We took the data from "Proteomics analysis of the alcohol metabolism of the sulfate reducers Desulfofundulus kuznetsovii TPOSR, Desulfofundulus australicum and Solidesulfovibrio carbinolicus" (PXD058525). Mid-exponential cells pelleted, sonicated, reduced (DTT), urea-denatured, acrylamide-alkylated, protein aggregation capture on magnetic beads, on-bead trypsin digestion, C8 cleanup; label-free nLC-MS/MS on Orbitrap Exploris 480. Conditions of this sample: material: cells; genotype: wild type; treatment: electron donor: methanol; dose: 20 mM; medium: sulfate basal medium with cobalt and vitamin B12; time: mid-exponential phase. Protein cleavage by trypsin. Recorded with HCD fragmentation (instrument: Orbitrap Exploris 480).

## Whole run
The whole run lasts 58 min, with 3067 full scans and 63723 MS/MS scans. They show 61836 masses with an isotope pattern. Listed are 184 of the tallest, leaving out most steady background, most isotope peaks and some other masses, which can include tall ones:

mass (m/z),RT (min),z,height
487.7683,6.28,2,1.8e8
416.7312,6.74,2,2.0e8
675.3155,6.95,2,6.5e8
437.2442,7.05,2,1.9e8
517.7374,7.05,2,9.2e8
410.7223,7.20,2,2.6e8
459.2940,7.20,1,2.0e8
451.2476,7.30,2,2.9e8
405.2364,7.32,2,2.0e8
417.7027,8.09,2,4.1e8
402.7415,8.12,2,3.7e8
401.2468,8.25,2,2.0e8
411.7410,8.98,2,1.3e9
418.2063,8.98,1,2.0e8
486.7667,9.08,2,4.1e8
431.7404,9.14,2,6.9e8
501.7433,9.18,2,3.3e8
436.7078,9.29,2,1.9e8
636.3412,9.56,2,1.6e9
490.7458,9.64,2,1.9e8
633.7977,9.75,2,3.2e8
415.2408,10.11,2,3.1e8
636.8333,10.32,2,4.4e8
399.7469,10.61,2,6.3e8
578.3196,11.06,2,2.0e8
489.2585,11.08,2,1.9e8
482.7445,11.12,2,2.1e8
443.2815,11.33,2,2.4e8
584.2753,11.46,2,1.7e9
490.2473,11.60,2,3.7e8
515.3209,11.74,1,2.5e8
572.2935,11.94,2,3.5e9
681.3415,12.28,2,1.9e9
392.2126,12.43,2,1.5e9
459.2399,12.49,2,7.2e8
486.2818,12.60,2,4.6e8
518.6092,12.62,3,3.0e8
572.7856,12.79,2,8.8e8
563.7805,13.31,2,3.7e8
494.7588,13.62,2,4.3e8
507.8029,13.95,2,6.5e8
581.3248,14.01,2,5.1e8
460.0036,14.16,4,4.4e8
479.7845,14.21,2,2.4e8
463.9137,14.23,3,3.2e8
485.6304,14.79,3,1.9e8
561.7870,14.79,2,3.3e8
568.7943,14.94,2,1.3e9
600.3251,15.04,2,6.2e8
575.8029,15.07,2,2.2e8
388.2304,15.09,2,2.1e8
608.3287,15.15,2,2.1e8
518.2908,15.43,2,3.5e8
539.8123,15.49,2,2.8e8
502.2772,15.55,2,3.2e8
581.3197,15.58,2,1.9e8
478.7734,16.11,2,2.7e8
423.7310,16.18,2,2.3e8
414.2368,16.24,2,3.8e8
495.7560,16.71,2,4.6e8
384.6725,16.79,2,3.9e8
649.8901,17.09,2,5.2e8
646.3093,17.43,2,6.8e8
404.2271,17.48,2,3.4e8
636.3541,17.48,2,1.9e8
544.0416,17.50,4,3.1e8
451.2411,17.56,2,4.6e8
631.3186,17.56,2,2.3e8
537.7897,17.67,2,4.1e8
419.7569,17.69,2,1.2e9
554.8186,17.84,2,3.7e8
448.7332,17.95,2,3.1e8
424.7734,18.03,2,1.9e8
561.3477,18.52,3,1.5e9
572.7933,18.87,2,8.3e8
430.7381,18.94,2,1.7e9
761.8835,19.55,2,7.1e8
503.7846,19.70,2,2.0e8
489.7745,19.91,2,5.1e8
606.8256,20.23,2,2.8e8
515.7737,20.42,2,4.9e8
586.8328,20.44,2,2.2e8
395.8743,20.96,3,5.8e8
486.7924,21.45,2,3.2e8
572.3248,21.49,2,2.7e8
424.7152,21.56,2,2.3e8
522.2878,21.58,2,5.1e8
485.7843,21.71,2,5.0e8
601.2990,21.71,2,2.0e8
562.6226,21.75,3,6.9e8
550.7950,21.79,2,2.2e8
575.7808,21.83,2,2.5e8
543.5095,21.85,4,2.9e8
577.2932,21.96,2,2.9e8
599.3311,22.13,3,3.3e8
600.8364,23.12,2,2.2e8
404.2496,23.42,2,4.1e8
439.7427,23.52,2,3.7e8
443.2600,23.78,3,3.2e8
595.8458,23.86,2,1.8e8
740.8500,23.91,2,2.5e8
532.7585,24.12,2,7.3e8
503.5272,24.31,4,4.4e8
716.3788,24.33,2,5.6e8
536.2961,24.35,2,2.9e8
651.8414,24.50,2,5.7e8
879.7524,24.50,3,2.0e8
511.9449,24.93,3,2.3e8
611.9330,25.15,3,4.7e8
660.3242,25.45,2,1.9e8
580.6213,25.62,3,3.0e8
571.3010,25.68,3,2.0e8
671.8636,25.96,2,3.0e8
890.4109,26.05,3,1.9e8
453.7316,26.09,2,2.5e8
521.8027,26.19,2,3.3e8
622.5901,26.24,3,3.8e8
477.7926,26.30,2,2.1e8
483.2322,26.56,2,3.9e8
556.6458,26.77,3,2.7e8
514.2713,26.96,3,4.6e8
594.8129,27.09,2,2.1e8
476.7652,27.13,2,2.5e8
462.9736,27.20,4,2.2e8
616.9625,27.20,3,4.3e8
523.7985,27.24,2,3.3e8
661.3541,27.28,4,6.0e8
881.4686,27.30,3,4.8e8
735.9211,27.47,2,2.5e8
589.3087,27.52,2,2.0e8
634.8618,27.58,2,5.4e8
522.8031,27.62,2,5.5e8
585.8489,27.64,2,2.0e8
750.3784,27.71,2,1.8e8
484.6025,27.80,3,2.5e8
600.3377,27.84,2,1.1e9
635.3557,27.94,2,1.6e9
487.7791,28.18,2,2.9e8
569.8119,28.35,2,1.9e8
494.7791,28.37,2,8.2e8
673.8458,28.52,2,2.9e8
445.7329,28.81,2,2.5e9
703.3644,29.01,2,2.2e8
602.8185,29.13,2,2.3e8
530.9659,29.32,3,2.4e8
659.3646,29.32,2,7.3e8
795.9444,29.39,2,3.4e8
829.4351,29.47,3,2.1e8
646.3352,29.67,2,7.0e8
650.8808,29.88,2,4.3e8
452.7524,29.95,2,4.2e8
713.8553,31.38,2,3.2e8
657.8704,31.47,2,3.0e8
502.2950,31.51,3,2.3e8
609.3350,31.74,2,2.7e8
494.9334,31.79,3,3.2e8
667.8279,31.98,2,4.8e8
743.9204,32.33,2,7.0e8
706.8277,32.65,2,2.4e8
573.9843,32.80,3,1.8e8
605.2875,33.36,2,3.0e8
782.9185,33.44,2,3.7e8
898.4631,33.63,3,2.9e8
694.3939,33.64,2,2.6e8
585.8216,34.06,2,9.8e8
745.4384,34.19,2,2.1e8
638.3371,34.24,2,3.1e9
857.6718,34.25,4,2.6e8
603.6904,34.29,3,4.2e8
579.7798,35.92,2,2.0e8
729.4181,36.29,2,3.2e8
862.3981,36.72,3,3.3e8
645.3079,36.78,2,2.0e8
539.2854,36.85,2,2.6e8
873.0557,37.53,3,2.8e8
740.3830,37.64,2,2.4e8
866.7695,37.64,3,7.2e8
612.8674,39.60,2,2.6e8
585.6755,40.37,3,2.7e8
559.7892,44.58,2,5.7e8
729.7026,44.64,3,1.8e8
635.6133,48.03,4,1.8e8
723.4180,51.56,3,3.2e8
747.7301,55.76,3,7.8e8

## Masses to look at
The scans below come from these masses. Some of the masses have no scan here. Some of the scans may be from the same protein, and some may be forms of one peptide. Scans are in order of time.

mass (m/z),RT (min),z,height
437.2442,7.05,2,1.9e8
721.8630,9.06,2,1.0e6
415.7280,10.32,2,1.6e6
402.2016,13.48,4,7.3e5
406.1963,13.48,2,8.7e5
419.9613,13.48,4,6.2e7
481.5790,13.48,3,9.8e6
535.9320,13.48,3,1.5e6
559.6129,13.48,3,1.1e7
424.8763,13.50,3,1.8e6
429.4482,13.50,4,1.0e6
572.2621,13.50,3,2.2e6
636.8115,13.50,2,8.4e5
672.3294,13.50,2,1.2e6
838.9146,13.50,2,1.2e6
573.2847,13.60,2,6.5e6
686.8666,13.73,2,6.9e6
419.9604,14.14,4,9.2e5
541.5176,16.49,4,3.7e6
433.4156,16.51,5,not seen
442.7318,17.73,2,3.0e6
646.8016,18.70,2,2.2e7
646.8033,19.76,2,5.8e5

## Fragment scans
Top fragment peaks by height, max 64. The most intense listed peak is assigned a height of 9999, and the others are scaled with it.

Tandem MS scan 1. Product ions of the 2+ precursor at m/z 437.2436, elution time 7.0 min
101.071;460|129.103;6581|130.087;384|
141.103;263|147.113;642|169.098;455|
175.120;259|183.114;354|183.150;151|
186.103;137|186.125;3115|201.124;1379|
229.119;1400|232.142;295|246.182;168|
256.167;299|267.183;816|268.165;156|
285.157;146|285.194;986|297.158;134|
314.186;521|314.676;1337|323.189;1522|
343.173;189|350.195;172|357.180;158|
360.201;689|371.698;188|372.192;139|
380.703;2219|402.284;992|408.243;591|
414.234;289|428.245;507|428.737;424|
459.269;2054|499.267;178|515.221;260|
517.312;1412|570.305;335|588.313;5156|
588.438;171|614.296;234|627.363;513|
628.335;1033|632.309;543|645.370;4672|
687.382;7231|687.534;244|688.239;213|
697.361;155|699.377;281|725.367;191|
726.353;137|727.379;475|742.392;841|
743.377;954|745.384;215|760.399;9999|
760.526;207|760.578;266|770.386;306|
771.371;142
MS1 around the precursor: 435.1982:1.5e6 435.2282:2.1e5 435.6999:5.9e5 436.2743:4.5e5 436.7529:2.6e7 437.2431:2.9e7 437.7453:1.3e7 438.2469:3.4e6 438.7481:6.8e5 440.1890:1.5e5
Best match: IDQDRVK - 98%
Source protein: Dissimilatory-type sulfite reductase subunit alpha (dsrA, A0A4P6I528, Solidesulfovibrio carbinolicus)
Fragment assignments:
147.11 → y1
246.18 → y2
402.28 → y3
517.31 → y4
645.37 → y5
323.19 → y5(2+)
760.40 → y6
380.70 → y6(2+)
229.12 → b2
357.18 → b3
727.38 → b6
129.10 → y1-18
130.09 → y1-17
627.36 → y5-18
314.19 → y5-18(2+)
314.68 → y5-17(2+)
742.39 → y6-18
743.38 → y6-17
371.70 → y6-18(2+)
372.19 → y6-17(2+)
201.12 → a2
699.38 → a6
428.25 → parent-18(2+)
428.74 → parent-17(2+)
499.27 → internal-QDRV
515.22 → internal-DQDR
101.07 → Q immonium

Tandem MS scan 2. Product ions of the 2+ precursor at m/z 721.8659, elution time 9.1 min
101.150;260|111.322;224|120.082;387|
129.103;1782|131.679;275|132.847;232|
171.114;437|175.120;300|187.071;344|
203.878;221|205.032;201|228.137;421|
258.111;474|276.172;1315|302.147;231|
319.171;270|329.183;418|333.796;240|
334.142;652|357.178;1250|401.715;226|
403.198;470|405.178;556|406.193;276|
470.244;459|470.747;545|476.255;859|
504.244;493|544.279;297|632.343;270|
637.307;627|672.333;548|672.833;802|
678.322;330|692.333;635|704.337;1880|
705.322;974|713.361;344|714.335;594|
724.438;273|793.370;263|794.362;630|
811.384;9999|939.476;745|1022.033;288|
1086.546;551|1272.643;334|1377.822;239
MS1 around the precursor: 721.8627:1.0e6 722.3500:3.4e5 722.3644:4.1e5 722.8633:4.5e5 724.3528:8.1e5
Best match: VAGEFKPGGGSHSGR - 99%
Source protein: Dissimilatory-type sulfite reductase subunit alpha (dsrA, A0A4P6I528, Solidesulfovibrio carbinolicus)
Fragment assignments:
175.12 → y1
319.17 → y3
714.34 → y8
811.38 → y9
406.19 → y9(2+)
939.48 → y10
470.24 → y10(2+)
1086.55 → y11
672.33 → y14(2+)
171.11 → b2
228.14 → b3
357.18 → b4
504.24 → b5
632.34 → b6
302.15 → y3-17
793.37 → y9-18
794.36 → y9-17
329.18 → a4
476.26 → a5
713.36 → parent-17(2+)
187.07 → internal-GE
258.11 → internal-AGE
276.17 → internal-FK
334.14 → internal-GEF
405.18 → internal-AGEF
120.08 → F immonium
470.75 → y10(2+) iso1
672.83 → y14(2+) iso1

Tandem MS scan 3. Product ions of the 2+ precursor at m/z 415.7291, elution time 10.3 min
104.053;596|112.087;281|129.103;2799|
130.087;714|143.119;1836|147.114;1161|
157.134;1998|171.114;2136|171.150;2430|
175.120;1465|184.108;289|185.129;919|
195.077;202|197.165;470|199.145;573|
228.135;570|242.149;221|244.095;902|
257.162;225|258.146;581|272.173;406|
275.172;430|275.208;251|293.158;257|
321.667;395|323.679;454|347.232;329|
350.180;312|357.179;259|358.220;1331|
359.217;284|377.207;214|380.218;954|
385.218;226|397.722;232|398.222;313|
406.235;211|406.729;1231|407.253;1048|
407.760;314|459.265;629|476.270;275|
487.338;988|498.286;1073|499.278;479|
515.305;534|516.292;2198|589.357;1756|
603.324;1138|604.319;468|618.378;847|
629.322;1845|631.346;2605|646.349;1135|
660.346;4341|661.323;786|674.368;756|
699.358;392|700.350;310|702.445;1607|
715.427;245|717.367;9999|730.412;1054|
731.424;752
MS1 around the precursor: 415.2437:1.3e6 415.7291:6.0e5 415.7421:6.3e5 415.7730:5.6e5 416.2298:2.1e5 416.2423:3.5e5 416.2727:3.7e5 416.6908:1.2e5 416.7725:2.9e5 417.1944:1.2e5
Best match: LGGSGGNLR - 99%
Source protein: Dissimilatory-type sulfite reductase subunit alpha (dsrA, A0A4P6I528, Solidesulfovibrio carbinolicus)
Fragment assignments:
175.12 → y1
459.27 → y4
516.29 → y5
603.32 → y6
660.35 → y7
717.37 → y8
171.11 → b2
228.14 → b3
385.22 → y3-17
293.16 → y6-18(2+)
321.67 → y7-18(2+)
699.36 → y8-18
350.18 → y8-18(2+)
143.12 → a2
406.73 → parent-18(2+)
112.09 → R-17 immonium

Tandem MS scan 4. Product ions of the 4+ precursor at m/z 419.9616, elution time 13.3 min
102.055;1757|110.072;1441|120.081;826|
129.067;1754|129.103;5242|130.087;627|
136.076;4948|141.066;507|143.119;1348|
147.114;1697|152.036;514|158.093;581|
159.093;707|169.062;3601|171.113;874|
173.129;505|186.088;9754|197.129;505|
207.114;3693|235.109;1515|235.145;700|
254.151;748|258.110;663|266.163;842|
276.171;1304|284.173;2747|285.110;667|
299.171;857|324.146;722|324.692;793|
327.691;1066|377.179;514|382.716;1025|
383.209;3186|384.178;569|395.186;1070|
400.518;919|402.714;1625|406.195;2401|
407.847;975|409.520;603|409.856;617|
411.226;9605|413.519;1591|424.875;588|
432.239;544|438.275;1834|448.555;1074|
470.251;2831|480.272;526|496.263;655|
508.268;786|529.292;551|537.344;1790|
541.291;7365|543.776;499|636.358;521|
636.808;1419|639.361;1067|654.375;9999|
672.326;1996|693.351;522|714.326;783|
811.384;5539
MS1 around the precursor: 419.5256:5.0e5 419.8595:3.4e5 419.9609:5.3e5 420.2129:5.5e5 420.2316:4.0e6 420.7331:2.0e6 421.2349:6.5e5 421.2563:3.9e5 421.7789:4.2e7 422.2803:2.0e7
Against scan 2, the neutral mass is about 234.10 Da heavier. The peaks in common include scan 2's y8, y9, y9(2+) and y14(2+).
Best match: AYVAGEFKPGGGSHSGR - 90%
Source protein: Dissimilatory-type sulfite reductase subunit alpha (dsrA, A0A4P6I528, Solidesulfovibrio carbinolicus)
Fragment assignments:
714.33 → y8
811.38 → y9
406.20 → y9(2+)
543.78 → y11(2+)
636.81 → y13(2+)
424.88 → y13(3+)
672.33 → y14(2+)
448.56 → y14(3+)
235.11 → b2
158.09 → y1-17
207.11 → a2
258.11 → internal-AGE
102.06 → E immonium
110.07 → H immonium
120.08 → F immonium
136.08 → Y immonium

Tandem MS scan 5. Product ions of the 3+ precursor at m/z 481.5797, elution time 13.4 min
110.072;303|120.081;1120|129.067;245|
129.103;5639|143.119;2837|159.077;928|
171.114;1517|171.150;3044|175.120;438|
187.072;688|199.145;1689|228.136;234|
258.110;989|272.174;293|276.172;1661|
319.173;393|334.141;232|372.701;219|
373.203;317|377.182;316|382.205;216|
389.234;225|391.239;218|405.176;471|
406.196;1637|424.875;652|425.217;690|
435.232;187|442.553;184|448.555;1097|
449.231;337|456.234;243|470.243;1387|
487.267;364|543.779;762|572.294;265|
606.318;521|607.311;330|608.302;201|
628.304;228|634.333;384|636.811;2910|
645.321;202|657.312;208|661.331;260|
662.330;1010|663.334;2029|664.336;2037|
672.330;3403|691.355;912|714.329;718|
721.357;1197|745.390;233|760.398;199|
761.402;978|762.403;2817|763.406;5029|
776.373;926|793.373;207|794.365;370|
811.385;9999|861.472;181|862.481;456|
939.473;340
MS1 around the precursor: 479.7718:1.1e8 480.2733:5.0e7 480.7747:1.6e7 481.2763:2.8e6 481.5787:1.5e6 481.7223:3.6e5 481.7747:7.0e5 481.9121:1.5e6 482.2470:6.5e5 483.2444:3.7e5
The same neutral mass as scan 2, in a different charge state, but 4 min later. Shared peaks include scan 2's y1, y3, y8, y9, y9(2+), y10, y10(2+) and y14(2+).
Best match: VAGEFKPGGGSHSGR - 99%
Source protein: Dissimilatory-type sulfite reductase subunit alpha (dsrA, A0A4P6I528, Solidesulfovibrio carbinolicus)
Fragment assignments:
175.12 → y1
319.17 → y3
456.23 → y4
657.31 → y7
714.33 → y8
811.39 → y9
406.20 → y9(2+)
939.47 → y10
470.24 → y10(2+)
543.78 → y11(2+)
608.30 → y12(2+)
636.81 → y13(2+)
424.88 → y13(3+)
672.33 → y14(2+)
448.56 → y14(3+)
171.11 → b2
228.14 → b3
793.37 → y9-18
794.37 → y9-17
143.12 → a2
129.07 → internal-AG
159.08 → internal-GE-28
187.07 → internal-GE
258.11 → internal-AGE
276.17 → internal-FK
334.14 → internal-GEF
405.18 → internal-AGEF
110.07 → H immonium
120.08 → F immonium

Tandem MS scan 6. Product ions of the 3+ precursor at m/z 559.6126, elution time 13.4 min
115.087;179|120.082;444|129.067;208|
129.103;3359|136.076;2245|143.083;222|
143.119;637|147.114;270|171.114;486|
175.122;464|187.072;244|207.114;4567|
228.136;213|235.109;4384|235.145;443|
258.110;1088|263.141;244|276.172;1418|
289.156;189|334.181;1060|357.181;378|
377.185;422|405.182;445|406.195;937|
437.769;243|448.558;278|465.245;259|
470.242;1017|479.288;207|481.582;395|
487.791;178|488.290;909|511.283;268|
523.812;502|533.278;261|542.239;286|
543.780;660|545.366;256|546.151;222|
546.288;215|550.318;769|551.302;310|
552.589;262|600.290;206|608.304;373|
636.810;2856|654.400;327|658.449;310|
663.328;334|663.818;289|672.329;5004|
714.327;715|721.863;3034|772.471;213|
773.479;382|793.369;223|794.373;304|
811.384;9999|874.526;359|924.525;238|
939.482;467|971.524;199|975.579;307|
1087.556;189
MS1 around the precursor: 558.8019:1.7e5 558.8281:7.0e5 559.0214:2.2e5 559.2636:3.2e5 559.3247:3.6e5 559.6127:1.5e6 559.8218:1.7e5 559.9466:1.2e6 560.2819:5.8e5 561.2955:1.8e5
The same neutral mass as scan 4, in a different charge state and at about the same time. The peaks in common include that scan's b2, y8, y9, y9(2+), y11(2+), y13(2+), y14(2+) and y14(3+).
Best match: AYVAGEFKPGGGSHSGR - 99%
Source protein: Dissimilatory-type sulfite reductase subunit alpha (dsrA, A0A4P6I528, Solidesulfovibrio carbinolicus)
Fragment assignments:
175.12 → y1
600.29 → y6
714.33 → y8
811.38 → y9
406.20 → y9(2+)
939.48 → y10
470.24 → y10(2+)
543.78 → y11(2+)
608.30 → y12(2+)
636.81 → y13(2+)
672.33 → y14(2+)
448.56 → y14(3+)
721.86 → y15(2+)
481.58 → y15(3+)
235.11 → b2
334.18 → b3
793.37 → y9-18
663.33 → y14-18(2+)
663.82 → y14-17(2+)
207.11 → a2
129.07 → internal-AG
143.12 → internal-VA-28
171.11 → internal-VA
187.07 → internal-GE
228.14 → internal-VAG
235.15 → internal-YV-28
258.11 → internal-AGE
263.14 → internal-YV
276.17 → internal-FK
357.18 → internal-VAGE
405.18 → internal-AGEF
120.08 → F immonium
136.08 → Y immonium

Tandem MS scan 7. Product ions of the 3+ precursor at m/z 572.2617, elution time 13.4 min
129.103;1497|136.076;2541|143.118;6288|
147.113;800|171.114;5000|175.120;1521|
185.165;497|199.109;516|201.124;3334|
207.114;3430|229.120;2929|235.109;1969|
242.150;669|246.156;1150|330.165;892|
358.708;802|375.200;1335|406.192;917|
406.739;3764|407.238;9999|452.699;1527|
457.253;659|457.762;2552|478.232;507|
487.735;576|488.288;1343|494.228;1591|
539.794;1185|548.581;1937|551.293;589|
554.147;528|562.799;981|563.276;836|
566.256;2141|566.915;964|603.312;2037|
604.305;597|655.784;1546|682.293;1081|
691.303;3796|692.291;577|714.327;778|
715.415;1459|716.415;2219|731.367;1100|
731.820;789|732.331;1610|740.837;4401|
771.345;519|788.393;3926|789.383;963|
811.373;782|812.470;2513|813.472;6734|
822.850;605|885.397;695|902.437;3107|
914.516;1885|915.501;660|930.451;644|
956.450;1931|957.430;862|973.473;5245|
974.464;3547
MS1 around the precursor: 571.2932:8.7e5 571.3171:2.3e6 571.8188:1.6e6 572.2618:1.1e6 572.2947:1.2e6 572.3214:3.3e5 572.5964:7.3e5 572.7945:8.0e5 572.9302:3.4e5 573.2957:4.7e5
Best match: AYVAGEFKPGGGSHSGR and a calcium ion in place of two protons (+37.947 Da), position not fixed by the fragments - 40%
Source protein: Dissimilatory-type sulfite reductase subunit alpha (dsrA, A0A4P6I528, Solidesulfovibrio carbinolicus), if the peptide is right
Fragment assignments:
175.12 → y1
714.33 → y8
406.19 → y9(2+)
655.78 → y13(2+)
691.30 → y14(2+)
740.84 → y15(2+)
494.23 → y15(3+)
548.58 → y16(3+)
235.11 → b2
452.70 → b8(2+)
682.29 → y14-18(2+)
732.33 → y15-17(2+)
207.11 → a2
566.26 → parent-18(3+)
136.08 → Y immonium

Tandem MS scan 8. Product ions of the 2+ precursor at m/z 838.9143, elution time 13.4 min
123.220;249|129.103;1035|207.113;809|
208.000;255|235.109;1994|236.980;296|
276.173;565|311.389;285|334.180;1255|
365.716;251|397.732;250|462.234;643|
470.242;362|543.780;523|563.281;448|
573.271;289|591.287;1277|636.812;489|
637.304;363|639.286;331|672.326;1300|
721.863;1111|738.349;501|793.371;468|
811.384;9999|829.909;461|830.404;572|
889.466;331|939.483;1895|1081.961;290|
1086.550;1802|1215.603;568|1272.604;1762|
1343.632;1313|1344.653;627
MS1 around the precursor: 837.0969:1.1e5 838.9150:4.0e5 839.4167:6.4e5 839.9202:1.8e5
Same neutral mass as scan 6, in a different charge state and at about the same time. The peaks in common include scan 6's b3, y9, y10, y10(2+), y11(2+), y13(2+), y14(2+) and y15(2+).
Best match: AYVAGEFKPGGGSHSGR - 90%
Source protein: Dissimilatory-type sulfite reductase subunit alpha (dsrA, A0A4P6I528, Solidesulfovibrio carbinolicus)
Fragment assignments:
811.38 → y9
939.48 → y10
470.24 → y10(2+)
1086.55 → y11
543.78 → y11(2+)
1215.60 → y12
1272.60 → y13
636.81 → y13(2+)
1343.63 → y14
672.33 → y14(2+)
721.86 → y15(2+)
235.11 → b2
334.18 → b3
462.23 → b5
591.29 → b6
738.35 → b7
639.29 → y7-18
793.37 → y9-18
573.27 → b6-18
207.11 → a2
829.91 → parent-18(2+)
830.40 → parent-17(2+)
276.17 → internal-FK

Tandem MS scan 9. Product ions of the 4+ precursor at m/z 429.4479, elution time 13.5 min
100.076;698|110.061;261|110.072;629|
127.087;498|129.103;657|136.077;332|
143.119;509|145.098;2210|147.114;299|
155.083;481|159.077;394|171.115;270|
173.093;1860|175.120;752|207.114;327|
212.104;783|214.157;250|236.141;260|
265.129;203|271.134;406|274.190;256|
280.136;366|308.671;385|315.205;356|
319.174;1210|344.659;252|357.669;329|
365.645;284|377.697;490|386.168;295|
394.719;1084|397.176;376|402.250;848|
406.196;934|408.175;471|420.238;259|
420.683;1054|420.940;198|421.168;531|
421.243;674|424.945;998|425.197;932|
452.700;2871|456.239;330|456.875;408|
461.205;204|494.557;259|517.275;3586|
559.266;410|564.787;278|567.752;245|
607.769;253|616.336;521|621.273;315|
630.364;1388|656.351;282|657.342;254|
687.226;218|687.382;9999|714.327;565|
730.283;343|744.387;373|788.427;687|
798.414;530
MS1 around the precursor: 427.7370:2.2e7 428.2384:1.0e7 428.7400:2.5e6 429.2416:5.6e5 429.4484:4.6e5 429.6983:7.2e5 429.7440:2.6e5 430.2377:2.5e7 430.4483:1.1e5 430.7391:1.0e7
Best match: AYVAGEFKPGGGSHSGR with a calcium ion in place of two protons (+37.947 Da); the site is not settled - 35%
Source protein: Dissimilatory-type sulfite reductase subunit alpha (dsrA, A0A4P6I528, Solidesulfovibrio carbinolicus), if the peptide is right
Fragment assignments:
175.12 → y1
319.17 → y3
714.33 → y8
357.67 → y8(2+)
406.20 → y9(2+)
271.13 → y9(3+)
461.21 → y14(3+)
452.70 → b8(2+)
621.27 → b13-18(2+)
207.11 → a2
424.95 → parent-18(4+)
212.10 → internal-PGG
110.07 → H immonium
136.08 → Y immonium
425.20 → parent-18(4+) iso1

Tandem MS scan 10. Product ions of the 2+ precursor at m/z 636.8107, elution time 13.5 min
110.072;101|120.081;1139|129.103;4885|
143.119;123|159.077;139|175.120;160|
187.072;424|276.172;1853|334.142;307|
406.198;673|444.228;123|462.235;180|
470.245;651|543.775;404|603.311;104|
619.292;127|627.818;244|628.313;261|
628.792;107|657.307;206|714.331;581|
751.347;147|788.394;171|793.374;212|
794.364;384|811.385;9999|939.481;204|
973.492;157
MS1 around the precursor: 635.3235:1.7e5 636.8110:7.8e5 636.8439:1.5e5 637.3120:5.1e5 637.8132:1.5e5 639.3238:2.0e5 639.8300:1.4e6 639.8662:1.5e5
Against scan 2, this peptide measures about 170.11 Da lighter. Shared peaks include scan 2's y1, y8, y9, y9(2+), y10 and y10(2+). Moved by the same mass: scan 2's b4 to 187.07 (b2 here), b5 to 334.14 (b3 here), b6 to 462.24 (b4 here).
Best match: GEFKPGGGSHSGR - 99%
Source protein: Dissimilatory-type sulfite reductase subunit alpha (dsrA, A0A4P6I528, Solidesulfovibrio carbinolicus)
Fragment assignments:
175.12 → y1
657.31 → y7
714.33 → y8
811.39 → y9
406.20 → y9(2+)
939.48 → y10
470.25 → y10(2+)
543.78 → y11(2+)
187.07 → b2
334.14 → b3
462.24 → b4
793.37 → y9-18
794.36 → y9-17
444.23 → b4-18
159.08 → a2
276.17 → internal-FK
110.07 → H immonium
120.08 → F immonium

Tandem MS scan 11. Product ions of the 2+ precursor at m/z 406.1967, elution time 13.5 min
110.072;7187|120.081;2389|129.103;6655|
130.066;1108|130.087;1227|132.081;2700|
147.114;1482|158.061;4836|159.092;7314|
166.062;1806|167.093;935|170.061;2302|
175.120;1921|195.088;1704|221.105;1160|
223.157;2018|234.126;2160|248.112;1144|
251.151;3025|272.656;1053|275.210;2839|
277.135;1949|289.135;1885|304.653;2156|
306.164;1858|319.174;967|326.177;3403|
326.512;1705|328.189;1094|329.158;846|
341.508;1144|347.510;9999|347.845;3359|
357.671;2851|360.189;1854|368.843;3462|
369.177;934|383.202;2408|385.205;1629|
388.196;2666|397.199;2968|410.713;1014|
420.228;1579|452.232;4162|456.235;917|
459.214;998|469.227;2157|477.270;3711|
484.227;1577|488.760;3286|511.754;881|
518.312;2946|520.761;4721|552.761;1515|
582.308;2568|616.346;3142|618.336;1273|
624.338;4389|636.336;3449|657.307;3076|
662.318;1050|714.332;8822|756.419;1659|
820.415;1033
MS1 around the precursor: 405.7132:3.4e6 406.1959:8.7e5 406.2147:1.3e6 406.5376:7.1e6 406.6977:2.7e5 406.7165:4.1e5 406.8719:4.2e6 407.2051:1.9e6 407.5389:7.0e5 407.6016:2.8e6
Against scan 10, this peptide measures about 461.23 Da lighter. Recurring here: that scan's y1, y7 and y8.
Best match: PGGGSHSGR - 70%
Source protein: Dissimilatory-type sulfite reductase subunit alpha (dsrA, A0A4P6I528, Solidesulfovibrio carbinolicus), if the peptide is right
Fragment assignments:
175.12 → y1
319.17 → y3
456.24 → y4
657.31 → y7
329.16 → y7(2+)
714.33 → y8
357.67 → y8(2+)
110.07 → H immonium

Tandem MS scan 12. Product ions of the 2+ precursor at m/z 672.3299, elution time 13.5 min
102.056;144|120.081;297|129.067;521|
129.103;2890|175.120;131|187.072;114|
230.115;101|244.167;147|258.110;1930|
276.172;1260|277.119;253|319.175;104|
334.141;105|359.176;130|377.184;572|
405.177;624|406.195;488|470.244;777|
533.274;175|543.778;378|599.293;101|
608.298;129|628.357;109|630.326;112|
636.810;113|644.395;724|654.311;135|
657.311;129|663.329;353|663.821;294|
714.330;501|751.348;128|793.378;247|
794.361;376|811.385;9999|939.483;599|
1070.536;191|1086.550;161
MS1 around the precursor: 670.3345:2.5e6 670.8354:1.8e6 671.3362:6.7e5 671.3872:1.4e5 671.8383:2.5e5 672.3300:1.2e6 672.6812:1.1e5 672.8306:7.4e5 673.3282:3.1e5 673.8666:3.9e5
Compared with scan 10, the neutral mass is about 71.04 Da heavier. The two peak together, so the shorter may have broken off the longer in the ion source. Shared peaks include scan 10's y1, y7, y8, y9, y9(2+), y10, y10(2+) and y11(2+). Shifted by that mass: scan 10's b2 to 258.11 (b3 here), b3 to 405.18 (b4 here), b4 to 533.27 (b5 here).
Best match: AGEFKPGGGSHSGR - 99%
Source protein: Dissimilatory-type sulfite reductase subunit alpha (dsrA, A0A4P6I528, Solidesulfovibrio carbinolicus)
Fragment assignments:
175.12 → y1
319.18 → y3
657.31 → y7
714.33 → y8
811.39 → y9
406.20 → y9(2+)
939.48 → y10
470.24 → y10(2+)
1086.55 → y11
543.78 → y11(2+)
608.30 → y12(2+)
636.81 → y13(2+)
129.07 → b2
258.11 → b3
405.18 → b4
533.27 → b5
630.33 → b6
793.38 → y9-18
794.36 → y9-17
599.29 → y12-18(2+)
230.12 → a3
377.18 → a4
663.33 → parent-18(2+)
663.82 → parent-17(2+)
187.07 → internal-GE
276.17 → internal-FK
277.12 → internal-EF
334.14 → internal-GEF
102.06 → E immonium
120.08 → F immonium

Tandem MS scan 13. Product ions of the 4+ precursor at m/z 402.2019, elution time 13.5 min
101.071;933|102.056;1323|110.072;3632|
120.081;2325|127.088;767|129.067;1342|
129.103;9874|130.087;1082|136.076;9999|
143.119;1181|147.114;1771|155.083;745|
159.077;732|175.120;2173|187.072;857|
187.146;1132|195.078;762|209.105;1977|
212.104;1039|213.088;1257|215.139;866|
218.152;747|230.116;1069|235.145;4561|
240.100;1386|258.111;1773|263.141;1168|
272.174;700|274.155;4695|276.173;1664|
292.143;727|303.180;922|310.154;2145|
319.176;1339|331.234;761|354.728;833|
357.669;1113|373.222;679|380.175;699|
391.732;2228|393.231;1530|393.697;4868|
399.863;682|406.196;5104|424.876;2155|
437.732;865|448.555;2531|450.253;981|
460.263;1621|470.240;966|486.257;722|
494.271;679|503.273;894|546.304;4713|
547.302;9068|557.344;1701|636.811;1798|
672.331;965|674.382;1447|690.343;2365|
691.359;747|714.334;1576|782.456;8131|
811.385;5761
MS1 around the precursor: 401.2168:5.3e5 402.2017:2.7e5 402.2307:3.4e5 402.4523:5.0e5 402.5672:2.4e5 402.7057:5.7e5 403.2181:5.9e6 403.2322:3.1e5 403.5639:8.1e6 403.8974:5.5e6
Against scan 8, the neutral mass is about 71.04 Da lighter. The two peak together, so the shorter may have broken off the longer in the ion source. The peaks in common include scan 8's y9, y10(2+), y13(2+) and y14(2+). Moved by the same mass: that scan's b3 to 263.14 (b2 here).
Best match: YVAGEFKPGGGSHSGR - 90%
Source protein: Dissimilatory-type sulfite reductase subunit alpha (dsrA, A0A4P6I528, Solidesulfovibrio carbinolicus)
Fragment assignments:
175.12 → y1
319.18 → y3
714.33 → y8
357.67 → y8(2+)
811.39 → y9
406.20 → y9(2+)
470.24 → y10(2+)
636.81 → y13(2+)
424.88 → y13(3+)
672.33 → y14(2+)
448.56 → y14(3+)
263.14 → b2
437.73 → b8-18(2+)
235.15 → a2
212.10 → internal-PGG
240.10 → internal-AGE-18
258.11 → internal-AGE
102.06 → E immonium
110.07 → H immonium
120.08 → F immonium
136.08 → Y immonium

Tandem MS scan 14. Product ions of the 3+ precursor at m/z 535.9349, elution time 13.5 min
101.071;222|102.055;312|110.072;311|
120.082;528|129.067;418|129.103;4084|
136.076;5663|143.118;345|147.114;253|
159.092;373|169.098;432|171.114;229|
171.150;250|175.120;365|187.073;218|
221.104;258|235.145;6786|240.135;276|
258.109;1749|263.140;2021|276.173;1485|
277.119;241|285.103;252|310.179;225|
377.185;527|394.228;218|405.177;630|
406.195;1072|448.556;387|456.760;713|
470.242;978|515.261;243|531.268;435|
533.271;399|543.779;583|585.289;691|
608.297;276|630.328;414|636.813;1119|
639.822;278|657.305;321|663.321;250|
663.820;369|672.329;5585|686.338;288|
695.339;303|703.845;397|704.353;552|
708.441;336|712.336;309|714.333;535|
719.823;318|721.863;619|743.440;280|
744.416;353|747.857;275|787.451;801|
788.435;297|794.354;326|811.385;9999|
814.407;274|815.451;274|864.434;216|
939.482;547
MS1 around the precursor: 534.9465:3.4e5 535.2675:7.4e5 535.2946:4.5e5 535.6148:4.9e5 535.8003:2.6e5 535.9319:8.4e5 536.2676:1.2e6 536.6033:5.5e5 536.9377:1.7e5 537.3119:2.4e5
The same neutral mass as scan 13, at another charge and at about the same time. Shared peaks include that scan's y1, y8, y9, y9(2+), y10(2+), y13(2+), y14(2+) and y14(3+).
Best match: YVAGEFKPGGGSHSGR - 99%
Source protein: Dissimilatory-type sulfite reductase subunit alpha (dsrA, A0A4P6I528, Solidesulfovibrio carbinolicus)
Fragment assignments:
175.12 → y1
657.31 → y7
714.33 → y8
811.39 → y9
406.20 → y9(2+)
939.48 → y10
470.24 → y10(2+)
543.78 → y11(2+)
608.30 → y12(2+)
636.81 → y13(2+)
672.33 → y14(2+)
448.56 → y14(3+)
721.86 → y15(2+)
263.14 → b2
794.35 → y9-17
663.32 → y14-18(2+)
663.82 → y14-17(2+)
235.15 → a2
101.07 → internal-AG-28
129.07 → internal-AG
143.12 → internal-VA-28
171.11 → internal-VA
187.07 → internal-GE
258.11 → internal-AGE
276.17 → internal-FK
277.12 → internal-EF
405.18 → internal-AGEF
102.06 → E immonium
110.07 → H immonium
120.08 → F immonium
136.08 → Y immonium

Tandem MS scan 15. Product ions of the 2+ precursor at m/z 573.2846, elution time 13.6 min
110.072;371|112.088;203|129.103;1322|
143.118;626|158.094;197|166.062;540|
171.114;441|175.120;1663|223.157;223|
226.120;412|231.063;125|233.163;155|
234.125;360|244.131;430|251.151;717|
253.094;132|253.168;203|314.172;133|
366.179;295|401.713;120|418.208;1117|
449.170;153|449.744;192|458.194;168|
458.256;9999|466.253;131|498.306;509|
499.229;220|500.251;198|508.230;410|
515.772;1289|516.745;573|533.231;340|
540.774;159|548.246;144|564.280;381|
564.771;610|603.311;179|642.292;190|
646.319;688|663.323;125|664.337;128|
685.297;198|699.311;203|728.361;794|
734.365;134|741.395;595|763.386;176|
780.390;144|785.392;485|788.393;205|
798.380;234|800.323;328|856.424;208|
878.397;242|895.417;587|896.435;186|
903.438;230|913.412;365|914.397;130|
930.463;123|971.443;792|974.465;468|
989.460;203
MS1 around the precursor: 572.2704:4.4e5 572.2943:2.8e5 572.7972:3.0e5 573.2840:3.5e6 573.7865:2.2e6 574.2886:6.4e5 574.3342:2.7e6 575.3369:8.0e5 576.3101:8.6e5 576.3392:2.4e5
Best match: DDIRIDQDR - 99%
Source protein: Dissimilatory-type sulfite reductase subunit alpha (dsrA, A0A4P6I528, Solidesulfovibrio carbinolicus)
Fragment assignments:
175.12 → y1
418.21 → y3
533.23 → y4
646.32 → y5
401.71 → y6(2+)
458.26 → y7(2+)
515.77 → y8(2+)
231.06 → b2
500.25 → b4
728.36 → b6
856.42 → b7
971.44 → b8
158.09 → y1-17
785.39 → y6-17
449.74 → y7-17(2+)
564.28 → parent-18(2+)
564.77 → parent-17(2+)
498.31 → internal-DIRI
112.09 → R-17 immonium

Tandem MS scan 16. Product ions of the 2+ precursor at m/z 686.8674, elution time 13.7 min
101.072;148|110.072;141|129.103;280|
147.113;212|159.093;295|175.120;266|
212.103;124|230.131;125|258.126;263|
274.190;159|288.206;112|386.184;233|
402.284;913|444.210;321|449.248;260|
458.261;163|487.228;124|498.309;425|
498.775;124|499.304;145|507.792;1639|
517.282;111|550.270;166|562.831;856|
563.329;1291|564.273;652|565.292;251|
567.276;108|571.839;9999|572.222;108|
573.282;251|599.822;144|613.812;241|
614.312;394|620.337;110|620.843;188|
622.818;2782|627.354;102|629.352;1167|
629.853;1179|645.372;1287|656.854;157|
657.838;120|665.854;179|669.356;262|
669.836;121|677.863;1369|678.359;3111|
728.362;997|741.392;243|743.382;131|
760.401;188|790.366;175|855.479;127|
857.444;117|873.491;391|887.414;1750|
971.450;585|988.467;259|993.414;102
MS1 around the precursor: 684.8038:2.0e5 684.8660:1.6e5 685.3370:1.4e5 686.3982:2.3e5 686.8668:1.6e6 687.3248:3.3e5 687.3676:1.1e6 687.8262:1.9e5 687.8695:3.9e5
Relative to scan 15, this peptide measures about 227.17 Da heavier. The peaks in common include that scan's b6 and b8. Moved by the same mass, divided by the ion's charge: that scan's y1 to 402.28 (y3 here), y3 to 645.37 (y5 here), y4 to 760.40 (y6 here), y5 to 873.49 (y7 here), y7(2+) to 571.84 (y9(2+) here).
Best match: DDIRIDQDRVK - 99%
Source protein: Dissimilatory-type sulfite reductase subunit alpha (dsrA, A0A4P6I528, Solidesulfovibrio carbinolicus)
Fragment assignments:
147.11 → y1
402.28 → y3
645.37 → y5
760.40 → y6
873.49 → y7
571.84 → y9(2+)
629.35 → y10(2+)
728.36 → b6
971.45 → b8
564.27 → b9(2+)
613.81 → b10(2+)
129.10 → y1-18
499.30 → y4-18
627.35 → y5-18
855.48 → y7-18
562.83 → y9-18(2+)
563.33 → y9-17(2+)
620.84 → y10-17(2+)
677.86 → parent-18(2+)
678.36 → parent-17(2+)
498.31 → internal-DIRI
101.07 → Q immonium
629.85 → y10(2+) iso1
Probably mixed in: WAQTPPDEKTNS, charge 2, m/z 687.32; its peaks: b2 258.13, b3 386.18, y7 790.37, y8 887.41, y9 988.47

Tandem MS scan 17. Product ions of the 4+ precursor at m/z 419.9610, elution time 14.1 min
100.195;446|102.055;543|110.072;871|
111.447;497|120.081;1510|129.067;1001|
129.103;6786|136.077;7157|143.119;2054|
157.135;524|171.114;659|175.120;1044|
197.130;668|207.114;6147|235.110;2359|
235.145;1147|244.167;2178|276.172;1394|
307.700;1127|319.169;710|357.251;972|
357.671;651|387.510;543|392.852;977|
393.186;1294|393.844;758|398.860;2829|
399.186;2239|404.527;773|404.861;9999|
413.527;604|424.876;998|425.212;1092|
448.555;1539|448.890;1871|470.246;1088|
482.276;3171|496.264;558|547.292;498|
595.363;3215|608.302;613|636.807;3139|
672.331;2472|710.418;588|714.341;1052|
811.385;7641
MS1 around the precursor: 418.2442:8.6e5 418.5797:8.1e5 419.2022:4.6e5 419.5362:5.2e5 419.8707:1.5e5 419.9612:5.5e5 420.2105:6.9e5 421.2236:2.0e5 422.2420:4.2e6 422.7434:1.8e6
Same neutral mass as scan 8, at another charge. Recurring here: that scan's b2, y9, y10(2+), y13(2+) and y14(2+).
Best match: AYVAGEFKPGGGSHSGR - 99%
Source protein: Dissimilatory-type sulfite reductase subunit alpha (dsrA, A0A4P6I528, Solidesulfovibrio carbinolicus)
Fragment assignments:
175.12 → y1
319.17 → y3
714.34 → y8
357.67 → y8(2+)
811.39 → y9
470.25 → y10(2+)
608.30 → y12(2+)
636.81 → y13(2+)
424.88 → y13(3+)
672.33 → y14(2+)
448.56 → y14(3+)
235.11 → b2
425.21 → b8-17(2+)
207.11 → a2
129.07 → internal-AG
143.12 → internal-VA-28
171.11 → internal-VA
276.17 → internal-FK
102.06 → E immonium
110.07 → H immonium
120.08 → F immonium
136.08 → Y immonium
448.89 → y14(3+) iso1

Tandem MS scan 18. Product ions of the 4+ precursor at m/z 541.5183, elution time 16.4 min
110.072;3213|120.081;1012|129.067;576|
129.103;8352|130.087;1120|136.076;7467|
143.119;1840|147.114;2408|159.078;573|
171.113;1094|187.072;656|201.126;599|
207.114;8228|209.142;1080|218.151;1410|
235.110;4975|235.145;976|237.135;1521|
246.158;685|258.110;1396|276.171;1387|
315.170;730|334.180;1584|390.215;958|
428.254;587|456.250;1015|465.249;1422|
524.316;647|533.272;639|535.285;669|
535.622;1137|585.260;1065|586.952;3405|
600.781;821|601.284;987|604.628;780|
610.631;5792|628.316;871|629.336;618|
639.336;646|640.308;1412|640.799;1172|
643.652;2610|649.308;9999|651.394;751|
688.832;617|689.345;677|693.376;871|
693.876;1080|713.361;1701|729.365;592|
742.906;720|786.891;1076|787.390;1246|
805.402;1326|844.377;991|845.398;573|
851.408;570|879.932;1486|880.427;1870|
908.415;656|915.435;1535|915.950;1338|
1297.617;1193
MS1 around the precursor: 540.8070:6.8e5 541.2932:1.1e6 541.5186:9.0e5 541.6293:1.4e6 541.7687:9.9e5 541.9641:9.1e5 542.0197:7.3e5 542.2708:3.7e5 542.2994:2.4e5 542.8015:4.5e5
Compared with scan 4, the neutral mass is about 486.23 Da heavier. The peaks in common include scan 4's b2. Shifted by that mass, divided by the ion's charge: that scan's y9 to 1297.62 (y13 here), y9(2+) to 649.31 (y13(2+) here), y11(2+) to 786.89 (y15(2+) here), y13(2+) to 879.93 (y17(2+) here), y13(3+) to 586.95 (y17(3+) here).
Best match: AYVAGEFKPGGGSHSGRDWGK - 99%
Source protein: Dissimilatory-type sulfite reductase subunit alpha (dsrA, A0A4P6I528, Solidesulfovibrio carbinolicus)
Fragment assignments:
147.11 → y1
390.22 → y3
805.40 → y7
600.78 → y12(2+)
1297.62 → y13
649.31 → y13(2+)
713.36 → y14(2+)
786.89 → y15(2+)
851.41 → y16(2+)
879.93 → y17(2+)
586.95 → y17(3+)
915.44 → y18(2+)
610.63 → y18(3+)
643.65 → y19(3+)
235.11 → b2
334.18 → b3
129.10 → y1-18
130.09 → y1-17
787.39 → y7-18
640.31 → y13-18(2+)
640.80 → y13-17(2+)
207.11 → a2
129.07 → internal-AG
143.12 → internal-VA-28
159.08 → internal-GE-28
171.11 → internal-VA
187.07 → internal-GE
258.11 → internal-AGE
276.17 → internal-FK
110.07 → H immonium
120.08 → F immonium
136.08 → Y immonium
601.28 → y12(2+) iso1
880.43 → y17(2+) iso1

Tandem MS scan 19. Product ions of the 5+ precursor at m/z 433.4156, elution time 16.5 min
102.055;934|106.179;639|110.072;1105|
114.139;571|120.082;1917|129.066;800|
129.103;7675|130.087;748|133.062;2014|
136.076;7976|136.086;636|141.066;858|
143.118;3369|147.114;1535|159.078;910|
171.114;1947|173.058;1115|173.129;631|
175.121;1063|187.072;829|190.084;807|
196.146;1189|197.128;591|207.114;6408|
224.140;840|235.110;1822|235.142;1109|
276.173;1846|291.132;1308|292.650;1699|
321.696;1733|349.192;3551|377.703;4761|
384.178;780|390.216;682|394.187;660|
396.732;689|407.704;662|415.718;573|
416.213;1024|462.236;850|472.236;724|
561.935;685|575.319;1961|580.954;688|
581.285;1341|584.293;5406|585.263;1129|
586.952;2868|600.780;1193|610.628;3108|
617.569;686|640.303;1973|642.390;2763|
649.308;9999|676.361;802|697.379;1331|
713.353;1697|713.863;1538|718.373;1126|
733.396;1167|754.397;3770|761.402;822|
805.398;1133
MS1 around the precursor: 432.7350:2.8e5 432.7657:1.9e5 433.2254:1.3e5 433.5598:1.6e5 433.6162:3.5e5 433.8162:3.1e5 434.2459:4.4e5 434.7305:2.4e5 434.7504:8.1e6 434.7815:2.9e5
The same neutral mass as scan 18, at another charge and at about the same time. Recurring here: that scan's y1, y3, y7, y12(2+), y13(2+), y14(2+), y17(3+) and y18(3+).
Best match: AYVAGEFKPGGGSHSGRDWGK - 99%
Source protein: Dissimilatory-type sulfite reductase subunit alpha (dsrA, A0A4P6I528, Solidesulfovibrio carbinolicus)
Fragment assignments:
147.11 → y1
390.22 → y3
718.37 → y6
805.40 → y7
600.78 → y12(2+)
649.31 → y13(2+)
713.35 → y14(2+)
586.95 → y17(3+)
610.63 → y18(3+)
235.11 → b2
462.24 → b5
129.10 → y1-18
130.09 → y1-17
640.30 → y13-18(2+)
207.11 → a2
102.06 → E immonium
110.07 → H immonium
120.08 → F immonium
136.08 → Y immonium

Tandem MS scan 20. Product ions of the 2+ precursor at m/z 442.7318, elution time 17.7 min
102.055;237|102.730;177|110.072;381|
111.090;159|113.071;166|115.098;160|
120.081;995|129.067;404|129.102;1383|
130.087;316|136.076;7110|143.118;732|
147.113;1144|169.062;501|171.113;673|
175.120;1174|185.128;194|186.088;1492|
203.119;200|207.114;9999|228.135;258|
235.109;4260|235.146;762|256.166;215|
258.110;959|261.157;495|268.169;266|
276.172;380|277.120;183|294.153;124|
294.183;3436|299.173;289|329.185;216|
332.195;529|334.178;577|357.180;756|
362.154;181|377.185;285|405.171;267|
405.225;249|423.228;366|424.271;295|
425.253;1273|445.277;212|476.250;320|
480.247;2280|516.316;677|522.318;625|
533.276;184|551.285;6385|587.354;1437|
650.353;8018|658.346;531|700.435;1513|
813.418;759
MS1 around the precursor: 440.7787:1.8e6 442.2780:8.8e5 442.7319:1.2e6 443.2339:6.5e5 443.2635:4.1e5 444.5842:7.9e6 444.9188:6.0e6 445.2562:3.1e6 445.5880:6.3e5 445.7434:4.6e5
Against scan 8, the neutral mass is about 792.37 Da lighter. Shared peaks include that scan's b2 and b3. Shifted by that mass: that scan's y10 to 147.11 (y1 here), y11 to 294.18 (y2 here), y12 to 423.23 (y3 here), y13 to 480.25 (y4 here).
Best match: AYVAGEFK - 99%
Source protein: Dissimilatory-type sulfite reductase subunit alpha (dsrA, A0A4P6I528, Solidesulfovibrio carbinolicus)
Fragment assignments:
147.11 → y1
294.18 → y2
423.23 → y3
480.25 → y4
551.29 → y5
650.35 → y6
813.42 → y7
235.11 → b2
334.18 → b3
129.10 → y1-18
130.09 → y1-17
276.17 → y2-18
533.28 → y5-18
207.11 → a2
129.07 → internal-AG
143.12 → internal-VA-28
171.11 → internal-VA
228.14 → internal-VAG
258.11 → internal-AGE
277.12 → internal-EF
357.18 → internal-VAGE
102.06 → E immonium
120.08 → F immonium
136.08 → Y immonium

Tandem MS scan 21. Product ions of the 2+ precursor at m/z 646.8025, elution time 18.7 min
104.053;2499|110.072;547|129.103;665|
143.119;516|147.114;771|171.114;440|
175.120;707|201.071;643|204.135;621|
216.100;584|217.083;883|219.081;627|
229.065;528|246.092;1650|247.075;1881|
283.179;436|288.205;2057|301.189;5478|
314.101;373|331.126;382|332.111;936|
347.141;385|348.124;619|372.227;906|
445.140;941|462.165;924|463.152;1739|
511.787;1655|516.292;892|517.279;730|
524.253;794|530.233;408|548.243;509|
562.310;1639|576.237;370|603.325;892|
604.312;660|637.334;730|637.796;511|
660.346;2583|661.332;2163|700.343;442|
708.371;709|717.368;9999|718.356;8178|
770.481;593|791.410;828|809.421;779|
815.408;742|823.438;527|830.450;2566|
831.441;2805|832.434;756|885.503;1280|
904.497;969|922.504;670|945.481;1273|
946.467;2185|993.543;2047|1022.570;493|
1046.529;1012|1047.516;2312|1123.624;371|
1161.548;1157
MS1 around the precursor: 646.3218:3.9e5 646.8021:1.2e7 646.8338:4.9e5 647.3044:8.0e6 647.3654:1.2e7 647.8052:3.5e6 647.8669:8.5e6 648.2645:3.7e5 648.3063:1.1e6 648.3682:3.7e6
Against scan 3, the neutral mass is about 462.15 Da heavier. The peaks in common include scan 3's y1, y5, y6, y7 and y8.
Best match: MN[Deamidated]TDLGGSGGNLR - 80%
Source protein: Dissimilatory-type sulfite reductase subunit alpha (dsrA, A0A4P6I528, Solidesulfovibrio carbinolicus), if the peptide is right
Fragment assignments:
175.12 → y1
288.21 → y2
516.29 → y5
603.33 → y6
660.35 → y7
717.37 → y8
830.45 → y9
945.48 → y10
1046.53 → y11
1161.55 → y12
247.08 → b2
348.12 → b3
463.15 → b4
576.24 → b5
700.34 → y8-17
229.07 → b2-18
445.14 → b4-18
219.08 → a2
548.24 → a5
637.80 → parent-18(2+)
314.10 → internal-N[Deamidated]TD-18
332.11 → internal-N[Deamidated]TD
104.05 → M immonium

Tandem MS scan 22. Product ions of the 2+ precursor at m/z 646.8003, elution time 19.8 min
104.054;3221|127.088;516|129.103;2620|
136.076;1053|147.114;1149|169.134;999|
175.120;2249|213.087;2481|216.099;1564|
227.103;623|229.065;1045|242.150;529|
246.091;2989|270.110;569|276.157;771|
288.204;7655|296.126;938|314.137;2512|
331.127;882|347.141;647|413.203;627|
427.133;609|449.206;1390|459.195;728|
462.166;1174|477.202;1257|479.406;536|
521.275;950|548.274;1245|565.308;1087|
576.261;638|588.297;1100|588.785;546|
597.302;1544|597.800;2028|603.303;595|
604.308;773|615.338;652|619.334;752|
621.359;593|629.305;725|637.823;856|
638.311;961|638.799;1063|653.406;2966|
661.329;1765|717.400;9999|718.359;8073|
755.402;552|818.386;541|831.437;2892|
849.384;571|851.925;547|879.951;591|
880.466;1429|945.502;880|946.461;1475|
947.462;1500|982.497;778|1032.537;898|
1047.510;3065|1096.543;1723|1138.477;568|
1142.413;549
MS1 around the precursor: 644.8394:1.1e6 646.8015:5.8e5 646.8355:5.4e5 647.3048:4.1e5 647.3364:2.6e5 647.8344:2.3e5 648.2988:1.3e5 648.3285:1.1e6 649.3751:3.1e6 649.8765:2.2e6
Best match: MNTDLGGSGGN[Deamidated]LR - 99%
Source protein: Dissimilatory-type sulfite reductase subunit alpha (dsrA, A0A4P6I528, Solidesulfovibrio carbinolicus)
Fragment assignments:
175.12 → y1
288.20 → y2
604.31 → y6
661.33 → y7
831.44 → y9
946.46 → y10
1047.51 → y11
246.09 → b2
347.14 → b3
462.17 → b4
229.07 → b2-17
331.13 → internal-NTD
104.05 → M immonium
947.46 → y10 iso1

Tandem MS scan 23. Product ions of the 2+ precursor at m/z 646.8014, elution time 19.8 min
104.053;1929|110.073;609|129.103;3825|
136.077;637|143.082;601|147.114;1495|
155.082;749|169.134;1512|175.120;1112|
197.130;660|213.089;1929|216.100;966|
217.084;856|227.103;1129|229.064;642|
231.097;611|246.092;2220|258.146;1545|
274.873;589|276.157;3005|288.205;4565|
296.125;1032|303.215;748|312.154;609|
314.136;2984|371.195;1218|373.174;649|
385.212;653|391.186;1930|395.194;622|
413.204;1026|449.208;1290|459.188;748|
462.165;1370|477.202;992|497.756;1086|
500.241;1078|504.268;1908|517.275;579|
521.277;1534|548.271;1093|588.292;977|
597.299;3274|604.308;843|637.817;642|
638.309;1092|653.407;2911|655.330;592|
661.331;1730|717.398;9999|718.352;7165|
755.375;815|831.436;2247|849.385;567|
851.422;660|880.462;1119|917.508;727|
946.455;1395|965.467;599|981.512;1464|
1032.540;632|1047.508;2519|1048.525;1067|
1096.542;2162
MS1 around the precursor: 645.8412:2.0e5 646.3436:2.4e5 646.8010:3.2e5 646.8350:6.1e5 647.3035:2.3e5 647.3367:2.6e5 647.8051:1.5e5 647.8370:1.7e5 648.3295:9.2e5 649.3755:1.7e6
The same precursor as scan 22 and at about the same time. Shared peaks include scan 22's b4, y1, y2, y6, y7, y9, y10 and y11.
Best match: MNTDLGGSGGN[Deamidated]LR - 99%
Source protein: Dissimilatory-type sulfite reductase subunit alpha (dsrA, A0A4P6I528, Solidesulfovibrio carbinolicus)
Fragment assignments:
175.12 → y1
288.21 → y2
517.28 → y5
604.31 → y6
661.33 → y7
718.35 → y8
831.44 → y9
946.46 → y10
1047.51 → y11
246.09 → b2
462.17 → b4
229.06 → b2-17
104.05 → M immonium

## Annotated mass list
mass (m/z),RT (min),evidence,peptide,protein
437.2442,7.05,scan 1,IDQDRVK,dsrA
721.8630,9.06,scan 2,VAGEFKPGGGSHSGR,dsrA
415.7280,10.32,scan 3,LGGSGGNLR,dsrA
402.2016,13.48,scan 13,YVAGEFKPGGGSHSGR,dsrA
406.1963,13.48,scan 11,PGGGSHSGR (uncertain),"dsrA, if the peptide is right"
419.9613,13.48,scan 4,AYVAGEFKPGGGSHSGR,dsrA
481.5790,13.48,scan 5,VAGEFKPGGGSHSGR,dsrA
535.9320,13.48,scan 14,YVAGEFKPGGGSHSGR,dsrA
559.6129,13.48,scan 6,AYVAGEFKPGGGSHSGR,dsrA
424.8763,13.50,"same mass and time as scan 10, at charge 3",GEFKPGGGSHSGR,dsrA
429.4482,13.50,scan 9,AYVAGEFKPGGGSHSGR with a calcium ion in place of two protons (+37.947 Da); the site is not settled (only a guess),"dsrA, if the peptide is right"
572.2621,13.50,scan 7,AYVAGEFKPGGGSHSGR with a calcium ion in place of two protons (+37.947 Da) (unlocalised) (only a guess),"dsrA, if the peptide is right"
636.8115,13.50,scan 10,GEFKPGGGSHSGR,dsrA
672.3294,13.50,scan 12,AGEFKPGGGSHSGR,dsrA
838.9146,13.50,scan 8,AYVAGEFKPGGGSHSGR,dsrA
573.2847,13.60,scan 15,DDIRIDQDR,dsrA
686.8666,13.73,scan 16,DDIRIDQDRVK,dsrA
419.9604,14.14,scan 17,AYVAGEFKPGGGSHSGR,dsrA
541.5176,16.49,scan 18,AYVAGEFKPGGGSHSGRDWGK,dsrA
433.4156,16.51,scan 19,AYVAGEFKPGGGSHSGRDWGK,dsrA
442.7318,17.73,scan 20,AYVAGEFK,dsrA
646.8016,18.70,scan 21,MN[Deamidated]TDLGGSGGNLR (uncertain),"dsrA, if the peptide is right"
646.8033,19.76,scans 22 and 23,MNTDLGGSGGN[Deamidated]LR,dsrA

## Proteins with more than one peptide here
- Scans 1, 2, 3, 4, 5, 6, 8, 10, 12, 13, 14, 15, 16, 17, 18, 19, 20, 22 and 23: 12 peptides of Dissimilatory-type sulfite reductase subunit alpha (dsrA, A0A4P6I528, Solidesulfovibrio carbinolicus). These scans cover residues 160-172 and 242-273 of its 437 residues. Scans 7, 9, 11 and 21 may belong here too.